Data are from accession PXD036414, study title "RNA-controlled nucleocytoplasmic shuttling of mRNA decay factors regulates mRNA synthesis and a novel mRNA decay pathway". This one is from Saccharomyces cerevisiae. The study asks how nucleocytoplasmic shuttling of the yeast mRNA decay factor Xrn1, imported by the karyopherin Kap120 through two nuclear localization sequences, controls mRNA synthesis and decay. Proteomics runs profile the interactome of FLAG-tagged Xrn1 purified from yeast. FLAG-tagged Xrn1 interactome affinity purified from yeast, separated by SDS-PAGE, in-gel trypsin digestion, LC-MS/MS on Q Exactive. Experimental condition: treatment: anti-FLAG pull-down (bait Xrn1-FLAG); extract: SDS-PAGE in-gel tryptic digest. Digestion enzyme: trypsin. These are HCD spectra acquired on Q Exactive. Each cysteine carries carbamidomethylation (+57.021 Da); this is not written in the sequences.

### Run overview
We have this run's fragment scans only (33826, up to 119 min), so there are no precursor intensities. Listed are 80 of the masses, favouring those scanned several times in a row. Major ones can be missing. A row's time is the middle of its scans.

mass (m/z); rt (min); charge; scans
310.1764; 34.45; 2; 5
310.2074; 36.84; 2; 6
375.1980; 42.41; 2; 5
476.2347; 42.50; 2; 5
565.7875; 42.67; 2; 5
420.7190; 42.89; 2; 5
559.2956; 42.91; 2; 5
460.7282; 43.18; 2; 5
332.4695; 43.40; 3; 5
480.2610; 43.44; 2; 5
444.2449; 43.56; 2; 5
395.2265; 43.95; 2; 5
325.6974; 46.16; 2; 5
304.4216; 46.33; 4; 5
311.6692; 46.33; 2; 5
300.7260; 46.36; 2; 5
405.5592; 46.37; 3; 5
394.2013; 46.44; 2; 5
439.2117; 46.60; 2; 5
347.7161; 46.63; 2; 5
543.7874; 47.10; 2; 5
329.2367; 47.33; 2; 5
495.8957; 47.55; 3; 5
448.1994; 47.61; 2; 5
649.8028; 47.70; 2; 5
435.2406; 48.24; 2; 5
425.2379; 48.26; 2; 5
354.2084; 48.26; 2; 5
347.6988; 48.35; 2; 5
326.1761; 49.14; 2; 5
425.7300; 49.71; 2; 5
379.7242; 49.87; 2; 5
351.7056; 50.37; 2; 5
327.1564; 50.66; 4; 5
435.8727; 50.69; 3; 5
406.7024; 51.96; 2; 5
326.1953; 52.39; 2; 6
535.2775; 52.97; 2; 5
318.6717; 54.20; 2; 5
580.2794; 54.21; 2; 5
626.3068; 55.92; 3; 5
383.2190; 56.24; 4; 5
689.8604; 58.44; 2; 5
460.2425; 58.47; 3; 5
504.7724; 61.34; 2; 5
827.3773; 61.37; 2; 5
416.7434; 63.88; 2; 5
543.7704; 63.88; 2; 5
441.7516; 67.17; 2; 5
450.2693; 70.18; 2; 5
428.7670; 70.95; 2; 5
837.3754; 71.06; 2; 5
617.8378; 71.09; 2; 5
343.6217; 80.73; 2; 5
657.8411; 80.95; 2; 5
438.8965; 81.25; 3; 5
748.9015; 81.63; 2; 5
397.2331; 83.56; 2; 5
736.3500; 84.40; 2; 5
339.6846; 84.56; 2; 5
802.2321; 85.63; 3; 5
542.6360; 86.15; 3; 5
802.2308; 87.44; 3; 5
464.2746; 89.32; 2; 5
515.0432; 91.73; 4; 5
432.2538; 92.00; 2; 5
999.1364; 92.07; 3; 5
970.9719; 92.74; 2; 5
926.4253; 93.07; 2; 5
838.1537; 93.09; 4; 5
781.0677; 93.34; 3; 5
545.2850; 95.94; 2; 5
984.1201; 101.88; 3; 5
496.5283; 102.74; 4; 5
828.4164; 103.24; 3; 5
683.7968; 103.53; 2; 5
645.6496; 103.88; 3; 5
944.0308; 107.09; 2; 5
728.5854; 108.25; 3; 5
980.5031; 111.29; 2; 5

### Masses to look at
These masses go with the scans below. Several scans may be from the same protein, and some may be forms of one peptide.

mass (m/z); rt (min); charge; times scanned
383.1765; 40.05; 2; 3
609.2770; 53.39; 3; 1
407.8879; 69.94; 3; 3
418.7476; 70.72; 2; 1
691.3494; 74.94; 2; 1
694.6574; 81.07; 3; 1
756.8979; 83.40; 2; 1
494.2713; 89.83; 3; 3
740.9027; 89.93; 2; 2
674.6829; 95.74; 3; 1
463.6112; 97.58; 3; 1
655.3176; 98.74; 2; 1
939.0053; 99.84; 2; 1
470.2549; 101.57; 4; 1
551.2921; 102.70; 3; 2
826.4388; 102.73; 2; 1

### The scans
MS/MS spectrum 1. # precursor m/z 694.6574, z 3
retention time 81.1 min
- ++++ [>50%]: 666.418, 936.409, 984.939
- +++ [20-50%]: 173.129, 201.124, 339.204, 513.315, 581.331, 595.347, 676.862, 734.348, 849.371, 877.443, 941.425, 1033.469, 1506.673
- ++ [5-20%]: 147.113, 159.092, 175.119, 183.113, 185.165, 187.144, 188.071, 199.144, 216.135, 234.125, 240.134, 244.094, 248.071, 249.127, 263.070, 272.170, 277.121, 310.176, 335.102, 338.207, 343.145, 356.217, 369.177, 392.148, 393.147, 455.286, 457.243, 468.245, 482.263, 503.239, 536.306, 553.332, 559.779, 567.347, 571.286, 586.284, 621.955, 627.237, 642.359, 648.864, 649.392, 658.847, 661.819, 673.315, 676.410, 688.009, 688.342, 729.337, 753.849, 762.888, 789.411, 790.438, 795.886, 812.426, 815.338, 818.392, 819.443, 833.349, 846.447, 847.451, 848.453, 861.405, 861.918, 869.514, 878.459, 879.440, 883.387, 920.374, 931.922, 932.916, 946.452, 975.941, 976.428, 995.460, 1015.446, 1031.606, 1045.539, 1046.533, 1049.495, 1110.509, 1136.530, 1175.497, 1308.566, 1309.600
Marked peaks: 936.41 -> y7, 984.94 -> y17++, 1506.67 -> y13, 734.35 -> y5, 941.43 -> y16++, 1033.47 -> b10, 173.13 -> a2, 201.12 -> b2, 849.37 -> y6, 310.18 -> y2, 1015.45 -> b10-H2O, 976.43 -> y17-NH3++, 571.29 -> y4, 1049.50 -> y8, 457.24 -> y3, 147.11 -> y1, 975.94 -> y17-H2O++, 932.92 -> y16-NH3++, 753.85 -> y13++, 183.11 -> b2-H2O, 343.15 -> b3-H2O, 861.41 -> y15++, 335.10 -> int SCS, 1136.53 -> y9, 1308.57 -> y11
Interpretation: ISCSKPTGDSLSDYNFYK
ID confidence: 99%

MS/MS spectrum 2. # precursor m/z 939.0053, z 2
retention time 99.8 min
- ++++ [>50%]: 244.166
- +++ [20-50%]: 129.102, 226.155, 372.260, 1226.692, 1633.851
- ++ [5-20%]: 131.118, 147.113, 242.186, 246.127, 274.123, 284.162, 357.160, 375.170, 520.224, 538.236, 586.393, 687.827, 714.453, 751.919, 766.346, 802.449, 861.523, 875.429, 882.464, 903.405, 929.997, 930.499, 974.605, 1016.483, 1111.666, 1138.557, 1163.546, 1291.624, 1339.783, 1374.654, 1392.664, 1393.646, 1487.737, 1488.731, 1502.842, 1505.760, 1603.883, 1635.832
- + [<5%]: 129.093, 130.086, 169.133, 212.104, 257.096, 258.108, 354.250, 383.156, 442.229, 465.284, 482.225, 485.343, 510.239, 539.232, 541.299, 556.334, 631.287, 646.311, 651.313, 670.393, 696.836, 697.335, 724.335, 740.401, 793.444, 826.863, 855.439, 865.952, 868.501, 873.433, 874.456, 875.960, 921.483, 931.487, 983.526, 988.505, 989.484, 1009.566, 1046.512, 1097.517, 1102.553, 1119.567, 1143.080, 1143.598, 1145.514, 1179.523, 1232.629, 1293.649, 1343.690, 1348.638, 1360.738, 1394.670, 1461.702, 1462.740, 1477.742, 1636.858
Marked peaks: 244.17 -> y2, 129.10 -> y1-H2O, 372.26 -> y3, 1226.69 -> y10, 1633.85 -> b13, 226.16 -> y2-H2O, 1488.73 -> b12-NH3, 930.50 -> precursor-NH3++, 1505.76 -> b12, 1111.67 -> y9, 274.12 -> b2, 1487.74 -> b12-H2O, 1016.48 -> b8, 375.17 -> b3, 1374.65 -> b11-H2O, 1291.62 -> b10, 882.46 -> y14++, 802.45 -> y13++, 1339.78 -> y11, 538.24 -> b4, 1603.88 -> y13, 861.52 -> y7, 903.41 -> b7, 1392.66 -> b11, 147.11 -> y1, 687.83 -> b11-H2O++, 1163.55 -> b9, 930.00 -> precursor-H2O++, 1502.84 -> y12, 974.61 -> y8, 357.16 -> b3-H2O, 714.45 -> y6, 520.22 -> b4-H2O, 586.39 -> y5, 751.92 -> y12++, 246.13 -> a2, 766.35 -> b6, 242.19 -> int IK, 510.24 -> a4, 697.34 -> b11++ isotope, 354.25 -> y3-H2O, 865.95 -> b14++, 651.31 -> b5, 696.84 -> b11++, 556.33 -> y9++, 485.34 -> y4, 130.09 -> y1-NH3, 793.44 -> y13-H2O++, 646.31 -> b10++, 670.39 -> y11++
Interpretation: ICTYIDHLFQTIKPK
ID confidence: 99%

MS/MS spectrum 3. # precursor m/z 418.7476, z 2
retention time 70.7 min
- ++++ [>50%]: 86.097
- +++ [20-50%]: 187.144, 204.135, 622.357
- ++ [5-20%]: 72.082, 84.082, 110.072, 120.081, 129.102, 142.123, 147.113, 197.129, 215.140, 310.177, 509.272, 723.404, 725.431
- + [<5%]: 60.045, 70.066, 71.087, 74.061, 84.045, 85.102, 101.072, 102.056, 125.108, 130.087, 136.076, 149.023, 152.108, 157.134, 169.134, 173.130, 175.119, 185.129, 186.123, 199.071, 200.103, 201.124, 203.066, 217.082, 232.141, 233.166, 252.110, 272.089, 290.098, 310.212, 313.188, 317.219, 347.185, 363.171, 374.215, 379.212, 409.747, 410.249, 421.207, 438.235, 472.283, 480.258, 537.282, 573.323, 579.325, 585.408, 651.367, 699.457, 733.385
Marked peaks: 86.10 -> Imm-L/I, 187.14 -> a2, 622.36 -> y5, 215.14 -> b2, 509.27 -> y4, 310.18 -> y2, 723.40 -> y6, 147.11 -> y1, 129.10 -> y1-H2O, 84.08 -> Imm-K-NH3, 197.13 -> b2-H2O, 185.13 -> int LA, 101.07 -> Imm-Q, 157.13 -> int LA-CO, 313.19 -> int LAQ, 421.21 -> y3-NH3, 438.24 -> y3, 84.05 -> Imm-Q-NH3, 74.06 -> Imm-T, 136.08 -> Imm-Y, 200.10 -> int AQ, 130.09 -> y1-NH3, 310.21 -> b3-H2O, 409.75 -> precursor-H2O++
Interpretation: LTLAQYK
ID confidence: 99%

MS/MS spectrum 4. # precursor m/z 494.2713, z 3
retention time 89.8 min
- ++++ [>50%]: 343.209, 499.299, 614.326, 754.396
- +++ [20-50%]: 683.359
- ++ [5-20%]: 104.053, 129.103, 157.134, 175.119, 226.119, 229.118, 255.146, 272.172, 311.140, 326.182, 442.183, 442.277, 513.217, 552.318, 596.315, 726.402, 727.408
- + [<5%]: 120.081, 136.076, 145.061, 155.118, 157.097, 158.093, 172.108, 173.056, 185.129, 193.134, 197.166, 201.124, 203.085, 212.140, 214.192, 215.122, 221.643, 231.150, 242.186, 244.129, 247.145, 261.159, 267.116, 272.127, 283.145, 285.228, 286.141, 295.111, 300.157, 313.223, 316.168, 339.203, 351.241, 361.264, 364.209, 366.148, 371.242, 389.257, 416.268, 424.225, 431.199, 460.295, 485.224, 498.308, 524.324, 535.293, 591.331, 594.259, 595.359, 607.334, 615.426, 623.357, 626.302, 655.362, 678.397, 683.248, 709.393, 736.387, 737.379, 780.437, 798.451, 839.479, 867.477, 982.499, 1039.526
Marked peaks: 614.33 -> y6, 499.30 -> y5, 343.21 -> y3, 754.40 -> b6, 683.36 -> b5, 727.41 -> y7, 552.32 -> b4, 272.17 -> y2, 726.40 -> a6, 442.28 -> y4, 129.10 -> int GV-CO, 255.15 -> y2-NH3, 596.32 -> y6-H2O, 175.12 -> y1, 513.22 -> int FYMA, 104.05 -> Imm-M, 229.12 -> int ID, 442.18 -> int FYM, 157.13 -> int AI-CO, 326.18 -> y3-NH3, 311.14 -> int FY, 709.39 -> y7-H2O, 366.15 -> int YMA, 798.45 -> y8, 867.48 -> b7, 272.13 -> int DGV, 1039.53 -> b9, 389.26 -> b3, 655.36 -> a5, 136.08 -> Imm-Y, 185.13 -> int AI, 524.32 -> a4, 424.23 -> int IFY, 371.24 -> b3-H2O, 300.16 -> int AID, 157.10 -> int GV, 283.15 -> int FY-CO, 120.08 -> Imm-F, 201.12 -> int ID-CO, 173.06 -> int DG, 221.64 -> y4++, 736.39 -> b6-H2O, 295.11 -> int YM, 214.19 -> a2, 780.44 -> y8-H2O, 431.20 -> int MAID, 267.12 -> int YM-CO, 203.09 -> int MA, 839.48 -> a7, 261.16 -> int IF, 286.14 -> int IDG, 158.09 -> y1-NH3, 982.50 -> b8, 242.19 -> b2, 364.21 -> y7++, 145.06 -> int DG-CO, 316.17 -> int MAI, 361.26 -> a3, 535.29 -> b4-NH3, 172.11 -> y3++
Interpretation: KIFYMAIDGVAPR
ID confidence: 99%

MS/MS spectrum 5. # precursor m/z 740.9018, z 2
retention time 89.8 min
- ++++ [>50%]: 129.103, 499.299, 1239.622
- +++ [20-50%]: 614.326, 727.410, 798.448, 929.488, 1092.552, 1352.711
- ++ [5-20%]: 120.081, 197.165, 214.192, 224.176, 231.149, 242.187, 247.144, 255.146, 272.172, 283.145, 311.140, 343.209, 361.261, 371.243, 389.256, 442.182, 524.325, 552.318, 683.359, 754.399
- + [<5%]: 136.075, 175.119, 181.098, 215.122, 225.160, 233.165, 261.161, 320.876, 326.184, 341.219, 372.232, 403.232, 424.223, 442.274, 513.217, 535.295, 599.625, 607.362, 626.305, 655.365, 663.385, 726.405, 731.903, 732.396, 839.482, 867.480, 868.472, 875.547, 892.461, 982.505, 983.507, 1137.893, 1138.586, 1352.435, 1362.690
The same neutral mass as scan 4, in a different charge state and at about the same time. The peaks in common include scan 4's y1, y2, y3, y4, y5, y6, y7 and y8.
Marked peaks: 1239.62 -> y11, 499.30 -> y5, 798.45 -> y8, 929.49 -> y9, 1092.55 -> y10, 727.41 -> y7, 614.33 -> y6, 1352.71 -> y12, 242.19 -> b2, 343.21 -> y3, 311.14 -> int FY, 389.26 -> b3, 524.33 -> a4, 552.32 -> b4, 272.17 -> y2, 371.24 -> b3-H2O, 683.36 -> b5, 224.18 -> b2-H2O, 283.15 -> int FY-CO, 361.26 -> a3, 214.19 -> a2, 120.08 -> Imm-F, 754.40 -> b6, 255.15 -> y2-NH3, 442.18 -> int FYM, 225.16 -> b2-NH3, 983.51 -> b8 isotope, 136.08 -> Imm-Y, 261.16 -> int IF, 513.22 -> int FYMA, 655.37 -> a5, 982.51 -> b8, 372.23 -> b3-NH3, 732.40 -> precursor-NH3++, 233.17 -> int IF-CO, 424.22 -> int IFY, 867.48 -> b7, 175.12 -> y1, 535.30 -> b4-NH3, 731.90 -> precursor-H2O++, 326.18 -> y3-NH3, 726.41 -> a6, 839.48 -> a7, 442.27 -> y4
Interpretation: KIFYMAIDGVAPR
ID confidence: 99%

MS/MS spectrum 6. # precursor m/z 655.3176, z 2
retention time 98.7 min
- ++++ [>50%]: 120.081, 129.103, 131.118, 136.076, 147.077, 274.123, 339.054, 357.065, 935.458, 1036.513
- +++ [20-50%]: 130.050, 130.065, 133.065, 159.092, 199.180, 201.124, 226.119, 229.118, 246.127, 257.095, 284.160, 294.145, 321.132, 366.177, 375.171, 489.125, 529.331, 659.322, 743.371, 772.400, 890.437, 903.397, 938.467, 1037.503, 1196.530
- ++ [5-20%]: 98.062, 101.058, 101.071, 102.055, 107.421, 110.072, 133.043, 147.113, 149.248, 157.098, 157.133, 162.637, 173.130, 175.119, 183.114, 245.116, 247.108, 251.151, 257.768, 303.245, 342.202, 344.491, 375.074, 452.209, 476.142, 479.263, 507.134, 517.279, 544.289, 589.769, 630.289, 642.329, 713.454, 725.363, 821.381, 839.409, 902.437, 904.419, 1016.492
Compared with scan 2, the neutral mass is about 567.38 Da lighter. The peaks in common include that scan's b2, b3, b7 and b8. Shifted by that mass: scan 2's y6 to 147.08 (y1 here), y7 to 294.15 (y2 here), y9 to 544.29 (y4 here), y10 to 659.32 (y5 here), y11 to 772.40 (y6 here).
Marked peaks: 147.08 -> y1, 1036.51 -> y8, 274.12 -> b2, 136.08 -> Imm-Y, 935.46 -> y7, 120.08 -> Imm-F, 246.13 -> a2, 294.15 -> y2, 903.40 -> b7, 130.05 -> y1-NH3, 366.18 -> int IDH, 1196.53 -> y9, 659.32 -> y5, 772.40 -> y6, 375.17 -> b3, 544.29 -> y4, 589.77 -> y9-H2O++, 110.07 -> Imm-H, 133.04 -> Imm-C(cam), 1016.49 -> b8, 101.07 -> Imm-Q, 479.26 -> int IDHL, 452.21 -> b7++
Interpretation: ICTYIDHLFQ
ID confidence: 99%

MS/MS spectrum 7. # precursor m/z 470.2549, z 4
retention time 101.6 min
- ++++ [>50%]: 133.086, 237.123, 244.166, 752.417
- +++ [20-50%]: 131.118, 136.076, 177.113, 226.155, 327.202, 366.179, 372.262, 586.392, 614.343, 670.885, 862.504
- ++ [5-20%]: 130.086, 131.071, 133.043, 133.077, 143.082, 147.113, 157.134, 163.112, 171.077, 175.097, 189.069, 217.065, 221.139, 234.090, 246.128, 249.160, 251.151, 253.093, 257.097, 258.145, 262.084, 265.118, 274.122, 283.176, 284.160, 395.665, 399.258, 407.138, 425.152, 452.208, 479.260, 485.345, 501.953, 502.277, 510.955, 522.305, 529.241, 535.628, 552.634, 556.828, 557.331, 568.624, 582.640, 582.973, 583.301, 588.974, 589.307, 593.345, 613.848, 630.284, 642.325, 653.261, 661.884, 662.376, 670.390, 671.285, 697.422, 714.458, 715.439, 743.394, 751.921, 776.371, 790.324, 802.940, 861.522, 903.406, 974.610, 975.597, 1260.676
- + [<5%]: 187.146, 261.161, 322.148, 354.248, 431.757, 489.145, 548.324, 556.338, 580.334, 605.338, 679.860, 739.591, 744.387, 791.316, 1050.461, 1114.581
Relative to scan 2, this peptide measures about 0.99 Da heavier. The peaks in common include scan 2's b2, b7, y1, y2, y3, y4 and y5. Moved by the same mass, divided by the ion's charge: that scan's y6 to 715.44, y7 to 862.50, y8 to 975.60, y9++ to 556.83, y11++ to 670.89.
Marked peaks: 244.17 -> y2, 752.42 -> y12++, 670.89 -> y11++, 862.50 -> y7, 372.26 -> y3, 586.39 -> y5, 226.16 -> y2-H2O, 614.34 -> y10++, 136.08 -> Imm-Y, 366.18 -> int IDH, 589.31 -> y14+++ isotope, 133.04 -> Imm-C(cam), 274.12 -> b2, 715.44 -> y6, 588.97 -> y14+++, 662.38 -> y11-NH3++, 802.94 -> y13++, 557.33 -> y9++ isotope, 556.83 -> y9++, 479.26 -> int IDHL, 452.21 -> b7++, 661.88 -> y11-H2O++, 246.13 -> a2, 535.63 -> y13+++, 975.60 -> y8, 697.42 -> y6-H2O, 147.11 -> y1, 130.09 -> y1-NH3, 903.41 -> b7, 501.95 -> y12+++, 425.15 -> int CTY, 485.35 -> y4, 407.14 -> int CTY-H2O, 529.24 -> int YIDH, 605.34 -> y10-H2O++, 431.76 -> y7++, 548.32 -> y9-NH3++, 354.25 -> y3-H2O
Interpretation: ICTYIDHLFQ(deam)TIKPK
ID confidence: 90%

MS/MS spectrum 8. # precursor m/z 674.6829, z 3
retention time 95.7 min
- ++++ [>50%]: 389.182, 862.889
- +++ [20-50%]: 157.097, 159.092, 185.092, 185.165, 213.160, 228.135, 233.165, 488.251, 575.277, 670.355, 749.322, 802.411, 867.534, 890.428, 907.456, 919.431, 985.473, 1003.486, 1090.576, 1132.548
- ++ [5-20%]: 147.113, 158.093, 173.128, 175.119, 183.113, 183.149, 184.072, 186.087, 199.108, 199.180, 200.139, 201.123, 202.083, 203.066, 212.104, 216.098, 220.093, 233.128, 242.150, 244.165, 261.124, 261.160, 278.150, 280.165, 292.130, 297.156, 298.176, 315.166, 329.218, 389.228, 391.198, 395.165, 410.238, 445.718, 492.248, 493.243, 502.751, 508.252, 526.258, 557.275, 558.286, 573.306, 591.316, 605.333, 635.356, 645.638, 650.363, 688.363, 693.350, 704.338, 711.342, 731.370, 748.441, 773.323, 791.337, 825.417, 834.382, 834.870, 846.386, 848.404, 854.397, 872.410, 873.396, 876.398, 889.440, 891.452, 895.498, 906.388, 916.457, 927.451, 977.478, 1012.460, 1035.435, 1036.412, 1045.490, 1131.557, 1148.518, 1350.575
Marked peaks: 492.25 -> y4, 147.11 -> y1, 244.17 -> y2, 605.33 -> y5, 391.20 -> y3, 242.15 -> b3, 410.24 -> y7++
Interpretation: AGIYQPNGSSIDTLLTM(ox)PK
ID confidence: 90%

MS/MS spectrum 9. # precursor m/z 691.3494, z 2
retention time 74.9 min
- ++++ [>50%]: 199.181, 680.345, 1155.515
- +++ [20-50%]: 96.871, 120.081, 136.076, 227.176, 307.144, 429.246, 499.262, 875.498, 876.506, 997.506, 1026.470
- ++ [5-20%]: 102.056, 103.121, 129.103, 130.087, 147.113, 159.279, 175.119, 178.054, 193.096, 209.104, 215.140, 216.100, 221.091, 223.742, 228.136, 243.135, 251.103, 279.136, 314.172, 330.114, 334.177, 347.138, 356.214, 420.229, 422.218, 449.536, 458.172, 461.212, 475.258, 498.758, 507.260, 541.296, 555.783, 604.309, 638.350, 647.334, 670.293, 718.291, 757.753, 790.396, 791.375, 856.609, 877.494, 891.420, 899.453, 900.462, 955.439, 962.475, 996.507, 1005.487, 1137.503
Marked peaks: 199.18 -> a2, 1155.52 -> y9, 680.35 -> y5, 227.18 -> b2, 307.14 -> y2, 1026.47 -> y8, 136.08 -> Imm-Y, 129.10 -> y1-H2O, 791.38 -> y6-NH3, 638.35 -> b6-CH4SO, 420.23 -> y3, 962.48 -> b8, 1137.50 -> y9-H2O, 955.44 -> y7, 147.11 -> y1, 243.14 -> int IE, 356.21 -> b3, 130.09 -> y1-NH3, 215.14 -> int IE-CO, 314.17 -> int IEA, 347.14 -> int AM(ox)Q, 102.06 -> Imm-E
Interpretation: LIEAM(ox)QPYLCK
ID confidence: 99%

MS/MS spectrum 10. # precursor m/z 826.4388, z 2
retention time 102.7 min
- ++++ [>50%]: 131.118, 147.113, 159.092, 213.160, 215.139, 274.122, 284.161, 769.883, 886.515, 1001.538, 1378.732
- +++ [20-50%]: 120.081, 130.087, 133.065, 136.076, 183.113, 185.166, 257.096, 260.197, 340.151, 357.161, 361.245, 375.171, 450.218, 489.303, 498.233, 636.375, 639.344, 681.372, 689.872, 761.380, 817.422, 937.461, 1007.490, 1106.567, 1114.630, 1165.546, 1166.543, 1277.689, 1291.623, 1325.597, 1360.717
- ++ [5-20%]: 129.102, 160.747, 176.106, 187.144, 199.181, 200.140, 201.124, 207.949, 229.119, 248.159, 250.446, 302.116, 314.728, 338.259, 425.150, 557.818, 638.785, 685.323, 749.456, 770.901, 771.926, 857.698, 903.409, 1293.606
Relative to scan 2, this peptide measures about 225.13 Da lighter. Recurring here: scan 2's b2, b3, b7, b10 and y1. Moved by the same mass: that scan's y7 to 636.38 (y5 here), y8 to 749.46 (y6 here), y9 to 886.52 (y7 here), y10 to 1001.54 (y8 here), y11 to 1114.63 (y9 here).
Marked peaks: 769.88 -> y12++, 274.12 -> b2, 1001.54 -> y8, 1378.73 -> y11, 886.52 -> y7, 147.11 -> y1, 215.14 -> int TI, 136.08 -> Imm-Y, 1114.63 -> y9, 761.38 -> y12-NH3++, 817.42 -> precursor-H2O++, 689.87 -> y11++, 636.38 -> y5, 130.09 -> y1-NH3, 120.08 -> Imm-F, 361.25 -> y3, 1277.69 -> y10, 375.17 -> b3, 1291.62 -> b10, 260.20 -> y2, 357.16 -> b3-H2O, 639.34 -> y10++, 489.30 -> y4, 1360.72 -> y11-H2O, 557.82 -> y9++, 903.41 -> b7, 201.12 -> int ID-CO, 425.15 -> int CTY, 749.46 -> y6, 187.14 -> int TI-CO, 129.10 -> y1-H2O, 229.12 -> int ID
Interpretation: ICTYIDHLFQTIK
ID confidence: 90%

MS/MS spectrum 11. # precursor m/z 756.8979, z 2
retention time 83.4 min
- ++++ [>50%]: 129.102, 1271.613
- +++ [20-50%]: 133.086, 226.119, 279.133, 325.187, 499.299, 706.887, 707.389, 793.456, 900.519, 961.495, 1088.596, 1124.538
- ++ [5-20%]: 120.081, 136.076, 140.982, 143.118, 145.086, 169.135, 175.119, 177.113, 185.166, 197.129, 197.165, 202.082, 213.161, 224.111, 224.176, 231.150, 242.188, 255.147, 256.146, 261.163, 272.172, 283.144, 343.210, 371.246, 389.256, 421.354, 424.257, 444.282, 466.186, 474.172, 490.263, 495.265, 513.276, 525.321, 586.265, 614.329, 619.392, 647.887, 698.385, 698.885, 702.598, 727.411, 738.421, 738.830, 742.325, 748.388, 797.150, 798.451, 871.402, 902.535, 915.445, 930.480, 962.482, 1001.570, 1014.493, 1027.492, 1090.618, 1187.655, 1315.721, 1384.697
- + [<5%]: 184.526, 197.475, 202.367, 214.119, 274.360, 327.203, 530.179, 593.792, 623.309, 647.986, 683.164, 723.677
Against scan 4, this peptide measures about 31.99 Da heavier. Shared peaks include that scan's b3, y1, y2, y3, y5, y6, y7 and y8. Shifted by that mass: scan 4's b8 to 1014.49.
Marked peaks: 1271.61 -> y11, 499.30 -> y5, 1124.54 -> y10, 325.19 -> int GVAP, 1384.70 -> y12, 136.08 -> Imm-Y, 798.45 -> y8, 272.17 -> y2, 614.33 -> y6, 255.15 -> y2-NH3, 727.41 -> y7, 120.08 -> Imm-F, 242.19 -> b2, 389.26 -> b3, 748.39 -> precursor-NH3++, 343.21 -> y3, 224.18 -> b2-H2O, 1014.49 -> b8, 175.12 -> y1, 371.25 -> b3-H2O, 474.17 -> int FYM(diox)
Interpretation: KIFYM(diox)AIDGVAPR
ID confidence: 90%

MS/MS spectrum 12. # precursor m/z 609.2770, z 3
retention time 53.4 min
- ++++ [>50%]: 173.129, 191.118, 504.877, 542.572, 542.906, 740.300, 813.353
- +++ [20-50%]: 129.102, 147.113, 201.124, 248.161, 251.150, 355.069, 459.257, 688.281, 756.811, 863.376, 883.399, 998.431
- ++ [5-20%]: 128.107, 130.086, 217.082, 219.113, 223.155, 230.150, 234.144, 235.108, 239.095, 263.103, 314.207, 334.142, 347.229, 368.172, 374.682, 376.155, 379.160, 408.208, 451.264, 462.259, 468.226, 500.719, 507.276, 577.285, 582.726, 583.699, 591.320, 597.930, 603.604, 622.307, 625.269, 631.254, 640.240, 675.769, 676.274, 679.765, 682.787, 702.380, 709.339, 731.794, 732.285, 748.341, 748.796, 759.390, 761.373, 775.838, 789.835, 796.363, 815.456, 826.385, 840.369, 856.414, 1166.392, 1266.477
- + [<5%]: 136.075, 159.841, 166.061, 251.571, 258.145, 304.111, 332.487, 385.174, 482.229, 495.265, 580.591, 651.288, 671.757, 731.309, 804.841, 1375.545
Marked peaks: 173.13 -> a2, 542.91 -> y14+++ isotope, 542.57 -> y14+++, 813.35 -> y14++, 740.30 -> b13++, 504.88 -> y13+++, 756.81 -> y13++, 201.12 -> b2, 248.16 -> y2, 129.10 -> y1-H2O, 688.28 -> y12++, 863.38 -> y8, 147.11 -> y1, 251.15 -> int LH, 347.23 -> y3, 130.09 -> y1-NH3, 789.84 -> b14++, 625.27 -> b11++, 603.60 -> precursor-NH3+++, 731.79 -> b13-NH3++, 223.16 -> int LH-CO, 462.26 -> y4, 577.29 -> y5, 314.21 -> b3, 826.39 -> b7, 631.25 -> y11++, 451.26 -> b4, 682.79 -> b12++, 500.72 -> y9++, 230.15 -> y2-H2O, 679.77 -> y12-NH3++, 1375.55 -> y12, 804.84 -> y14-NH3++, 482.23 -> b8++
Interpretation: SILHNCTHGNDDDVTK
ID confidence: 99%

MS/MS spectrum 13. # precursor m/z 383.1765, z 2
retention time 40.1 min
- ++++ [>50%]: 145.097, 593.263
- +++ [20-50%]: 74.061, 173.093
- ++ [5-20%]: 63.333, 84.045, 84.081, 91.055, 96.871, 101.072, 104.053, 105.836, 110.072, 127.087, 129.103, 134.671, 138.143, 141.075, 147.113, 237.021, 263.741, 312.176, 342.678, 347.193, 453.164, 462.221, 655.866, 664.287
Marked peaks: 145.10 -> a2, 593.26 -> y5, 173.09 -> b2, 74.06 -> a1, 664.29 -> y6, 129.10 -> y1-H2O, 84.08 -> Imm-K-NH3, 462.22 -> y4, 104.05 -> Imm-M, 147.11 -> y1, 347.19 -> y3, 84.05 -> Imm-E-H2O
Interpretation: TAMDAEK
ID confidence: 99%

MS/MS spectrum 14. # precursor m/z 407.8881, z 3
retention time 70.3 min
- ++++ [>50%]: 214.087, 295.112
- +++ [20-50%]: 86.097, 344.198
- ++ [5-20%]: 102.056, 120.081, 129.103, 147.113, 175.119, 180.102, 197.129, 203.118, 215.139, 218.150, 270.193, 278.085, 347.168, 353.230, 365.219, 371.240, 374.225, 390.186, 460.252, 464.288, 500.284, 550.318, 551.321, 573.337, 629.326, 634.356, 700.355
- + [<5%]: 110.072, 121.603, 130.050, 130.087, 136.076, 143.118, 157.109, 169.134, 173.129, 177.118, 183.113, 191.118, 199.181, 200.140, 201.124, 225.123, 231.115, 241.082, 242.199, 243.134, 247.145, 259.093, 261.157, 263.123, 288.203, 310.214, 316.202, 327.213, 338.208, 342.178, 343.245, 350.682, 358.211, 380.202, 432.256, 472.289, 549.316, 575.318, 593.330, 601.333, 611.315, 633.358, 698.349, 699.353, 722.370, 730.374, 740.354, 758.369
Marked peaks: 86.10 -> Imm-L/I, 120.08 -> Imm-F, 102.06 -> Imm-E, 500.28 -> b4, 365.22 -> y3, 147.11 -> y1, 218.15 -> y2, 464.29 -> y4, 129.10 -> y1-H2O, 371.24 -> b3, 629.33 -> b5, 270.19 -> b2, 353.23 -> b3-H2O, 593.33 -> y5, 758.37 -> b6, 130.09 -> y1-NH3, 472.29 -> a4, 722.37 -> y6, 575.32 -> y5-H2O, 183.11 -> y3++, 177.12 -> b3-H2O++, 242.20 -> a2, 200.14 -> y2-H2O, 730.37 -> a6, 601.33 -> a5, 343.25 -> a3, 611.32 -> b5-H2O, 201.12 -> y2-NH3, 740.35 -> b6-H2O
Interpretation: RLTEEEVFAK
ID confidence: 99%

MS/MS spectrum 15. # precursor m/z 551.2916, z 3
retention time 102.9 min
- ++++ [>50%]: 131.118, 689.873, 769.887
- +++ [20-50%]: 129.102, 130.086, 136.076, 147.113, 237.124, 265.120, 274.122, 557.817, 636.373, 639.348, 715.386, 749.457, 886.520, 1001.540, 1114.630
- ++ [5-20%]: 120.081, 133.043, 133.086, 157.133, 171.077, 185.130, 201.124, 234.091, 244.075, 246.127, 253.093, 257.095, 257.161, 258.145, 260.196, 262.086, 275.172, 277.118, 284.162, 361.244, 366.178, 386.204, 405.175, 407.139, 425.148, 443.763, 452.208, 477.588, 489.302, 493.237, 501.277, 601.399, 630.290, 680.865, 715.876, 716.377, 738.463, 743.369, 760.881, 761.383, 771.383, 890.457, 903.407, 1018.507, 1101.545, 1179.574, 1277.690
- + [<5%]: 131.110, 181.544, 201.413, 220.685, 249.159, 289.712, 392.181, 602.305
The same neutral mass as scan 10, at another charge and at about the same time. Shared peaks include scan 10's y7, y8, y9, y9++, y10, y10++, y11++ and y12++.
Marked peaks: 769.89 -> y12++, 689.87 -> y11++, 1001.54 -> y8, 147.11 -> y1, 237.12 -> int TY-CO, 636.37 -> y5, 274.12 -> b2, 639.35 -> y10++, 749.46 -> y6, 886.52 -> y7, 557.82 -> y9++, 1114.63 -> y9, 265.12 -> int TY, 136.08 -> Imm-Y, 130.09 -> y1-NH3, 129.10 -> y1-H2O, 425.15 -> int CTY, 246.13 -> a2, 761.38 -> y12-NH3++, 1277.69 -> y10, 361.24 -> y3, 262.09 -> int CT, 760.88 -> y12-H2O++, 443.76 -> y7++, 260.20 -> y2, 120.08 -> Imm-F, 680.87 -> y11-H2O++, 501.28 -> y8++, 407.14 -> int CTY-H2O, 489.30 -> y4, 234.09 -> int CT-CO, 133.04 -> Imm-C(cam), 366.18 -> int IDH, 253.09 -> int DH, 452.21 -> b7++, 244.08 -> int CT-H2O, 903.41 -> b7, 392.18 -> int YID
Interpretation: ICTYIDHLFQTIK
ID confidence: 99%

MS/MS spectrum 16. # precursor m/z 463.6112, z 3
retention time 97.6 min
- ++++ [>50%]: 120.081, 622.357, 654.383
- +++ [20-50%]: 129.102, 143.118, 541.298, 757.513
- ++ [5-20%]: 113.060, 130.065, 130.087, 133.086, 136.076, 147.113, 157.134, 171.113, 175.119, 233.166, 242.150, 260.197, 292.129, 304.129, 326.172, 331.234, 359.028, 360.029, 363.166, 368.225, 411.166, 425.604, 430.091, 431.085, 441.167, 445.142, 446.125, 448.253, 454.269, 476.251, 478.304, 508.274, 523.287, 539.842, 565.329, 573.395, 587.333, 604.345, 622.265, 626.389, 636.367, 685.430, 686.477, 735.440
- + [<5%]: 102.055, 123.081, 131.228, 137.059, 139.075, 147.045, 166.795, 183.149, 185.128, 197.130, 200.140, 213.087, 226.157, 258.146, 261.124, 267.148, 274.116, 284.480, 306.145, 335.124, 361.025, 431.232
Marked peaks: 654.38 -> b6, 622.36 -> y6, 120.08 -> Imm-F, 541.30 -> b5, 143.12 -> int IG-CO, 129.10 -> y1-H2O, 363.17 -> int GSFA, 147.11 -> y1, 735.44 -> y7, 565.33 -> y5, 523.29 -> b5-H2O, 171.11 -> int IG, 260.20 -> y2, 636.37 -> b6-H2O, 331.23 -> y3, 368.23 -> y7++, 292.13 -> int GSF, 157.13 -> int AL-CO, 626.39 -> a6, 604.35 -> y6-H2O, 478.30 -> y4, 326.17 -> int PDI, 454.27 -> b4, 130.09 -> y1-NH3, 226.16 -> b2, 185.13 -> int AL, 258.15 -> int IGS, 213.09 -> int PD, 306.15 -> int SFA
Interpretation: KPDISLIGSFALK
ID confidence: 99%

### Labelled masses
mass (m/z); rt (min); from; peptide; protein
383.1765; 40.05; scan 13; TAMDAEK; XRN1
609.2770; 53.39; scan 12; SILHNCTHGNDDDVTK; XRN1
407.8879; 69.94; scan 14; RLTEEEVFAK; XRN1
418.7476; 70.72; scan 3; LTLAQYK; UTP22
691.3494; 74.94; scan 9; LIEAM(ox)QPYLCK; a variant or close relative of XRN1
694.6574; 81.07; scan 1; ISCSKPTGDSLSDYNFYK; UTP22
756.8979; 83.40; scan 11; KIFYM(diox)AIDGVAPR; XRN1
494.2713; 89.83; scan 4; KIFYMAIDGVAPR; XRN1
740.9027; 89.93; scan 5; KIFYMAIDGVAPR; XRN1
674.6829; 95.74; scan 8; AGIYQPNGSSIDTLLTM(ox)PK; UTP22
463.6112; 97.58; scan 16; KPDISLIGSFALK; UTP22
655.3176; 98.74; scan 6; ICTYIDHLFQ; XRN1
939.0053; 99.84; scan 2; ICTYIDHLFQTIKPK; XRN1
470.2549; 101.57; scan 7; ICTYIDHLFQ(deam)TIKPK; XRN1
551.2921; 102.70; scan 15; ICTYIDHLFQTIK; XRN1
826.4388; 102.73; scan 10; ICTYIDHLFQTIK; XRN1

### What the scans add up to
- Scans 1, 3, 8 and 16: 4 peptides of U3 small nucleolar RNA-associated protein 22 (UTP22, P53254). These scans cover residues 180-211, 270-287 and 1012-1018 of its 1237 residues.
- Scans 2, 4, 5, 6, 7, 9, 10, 11, 12, 13, 14 and 15: 8 peptides of 5'-3' exoribonuclease 1 (XRN1, P22147) or of its close relatives.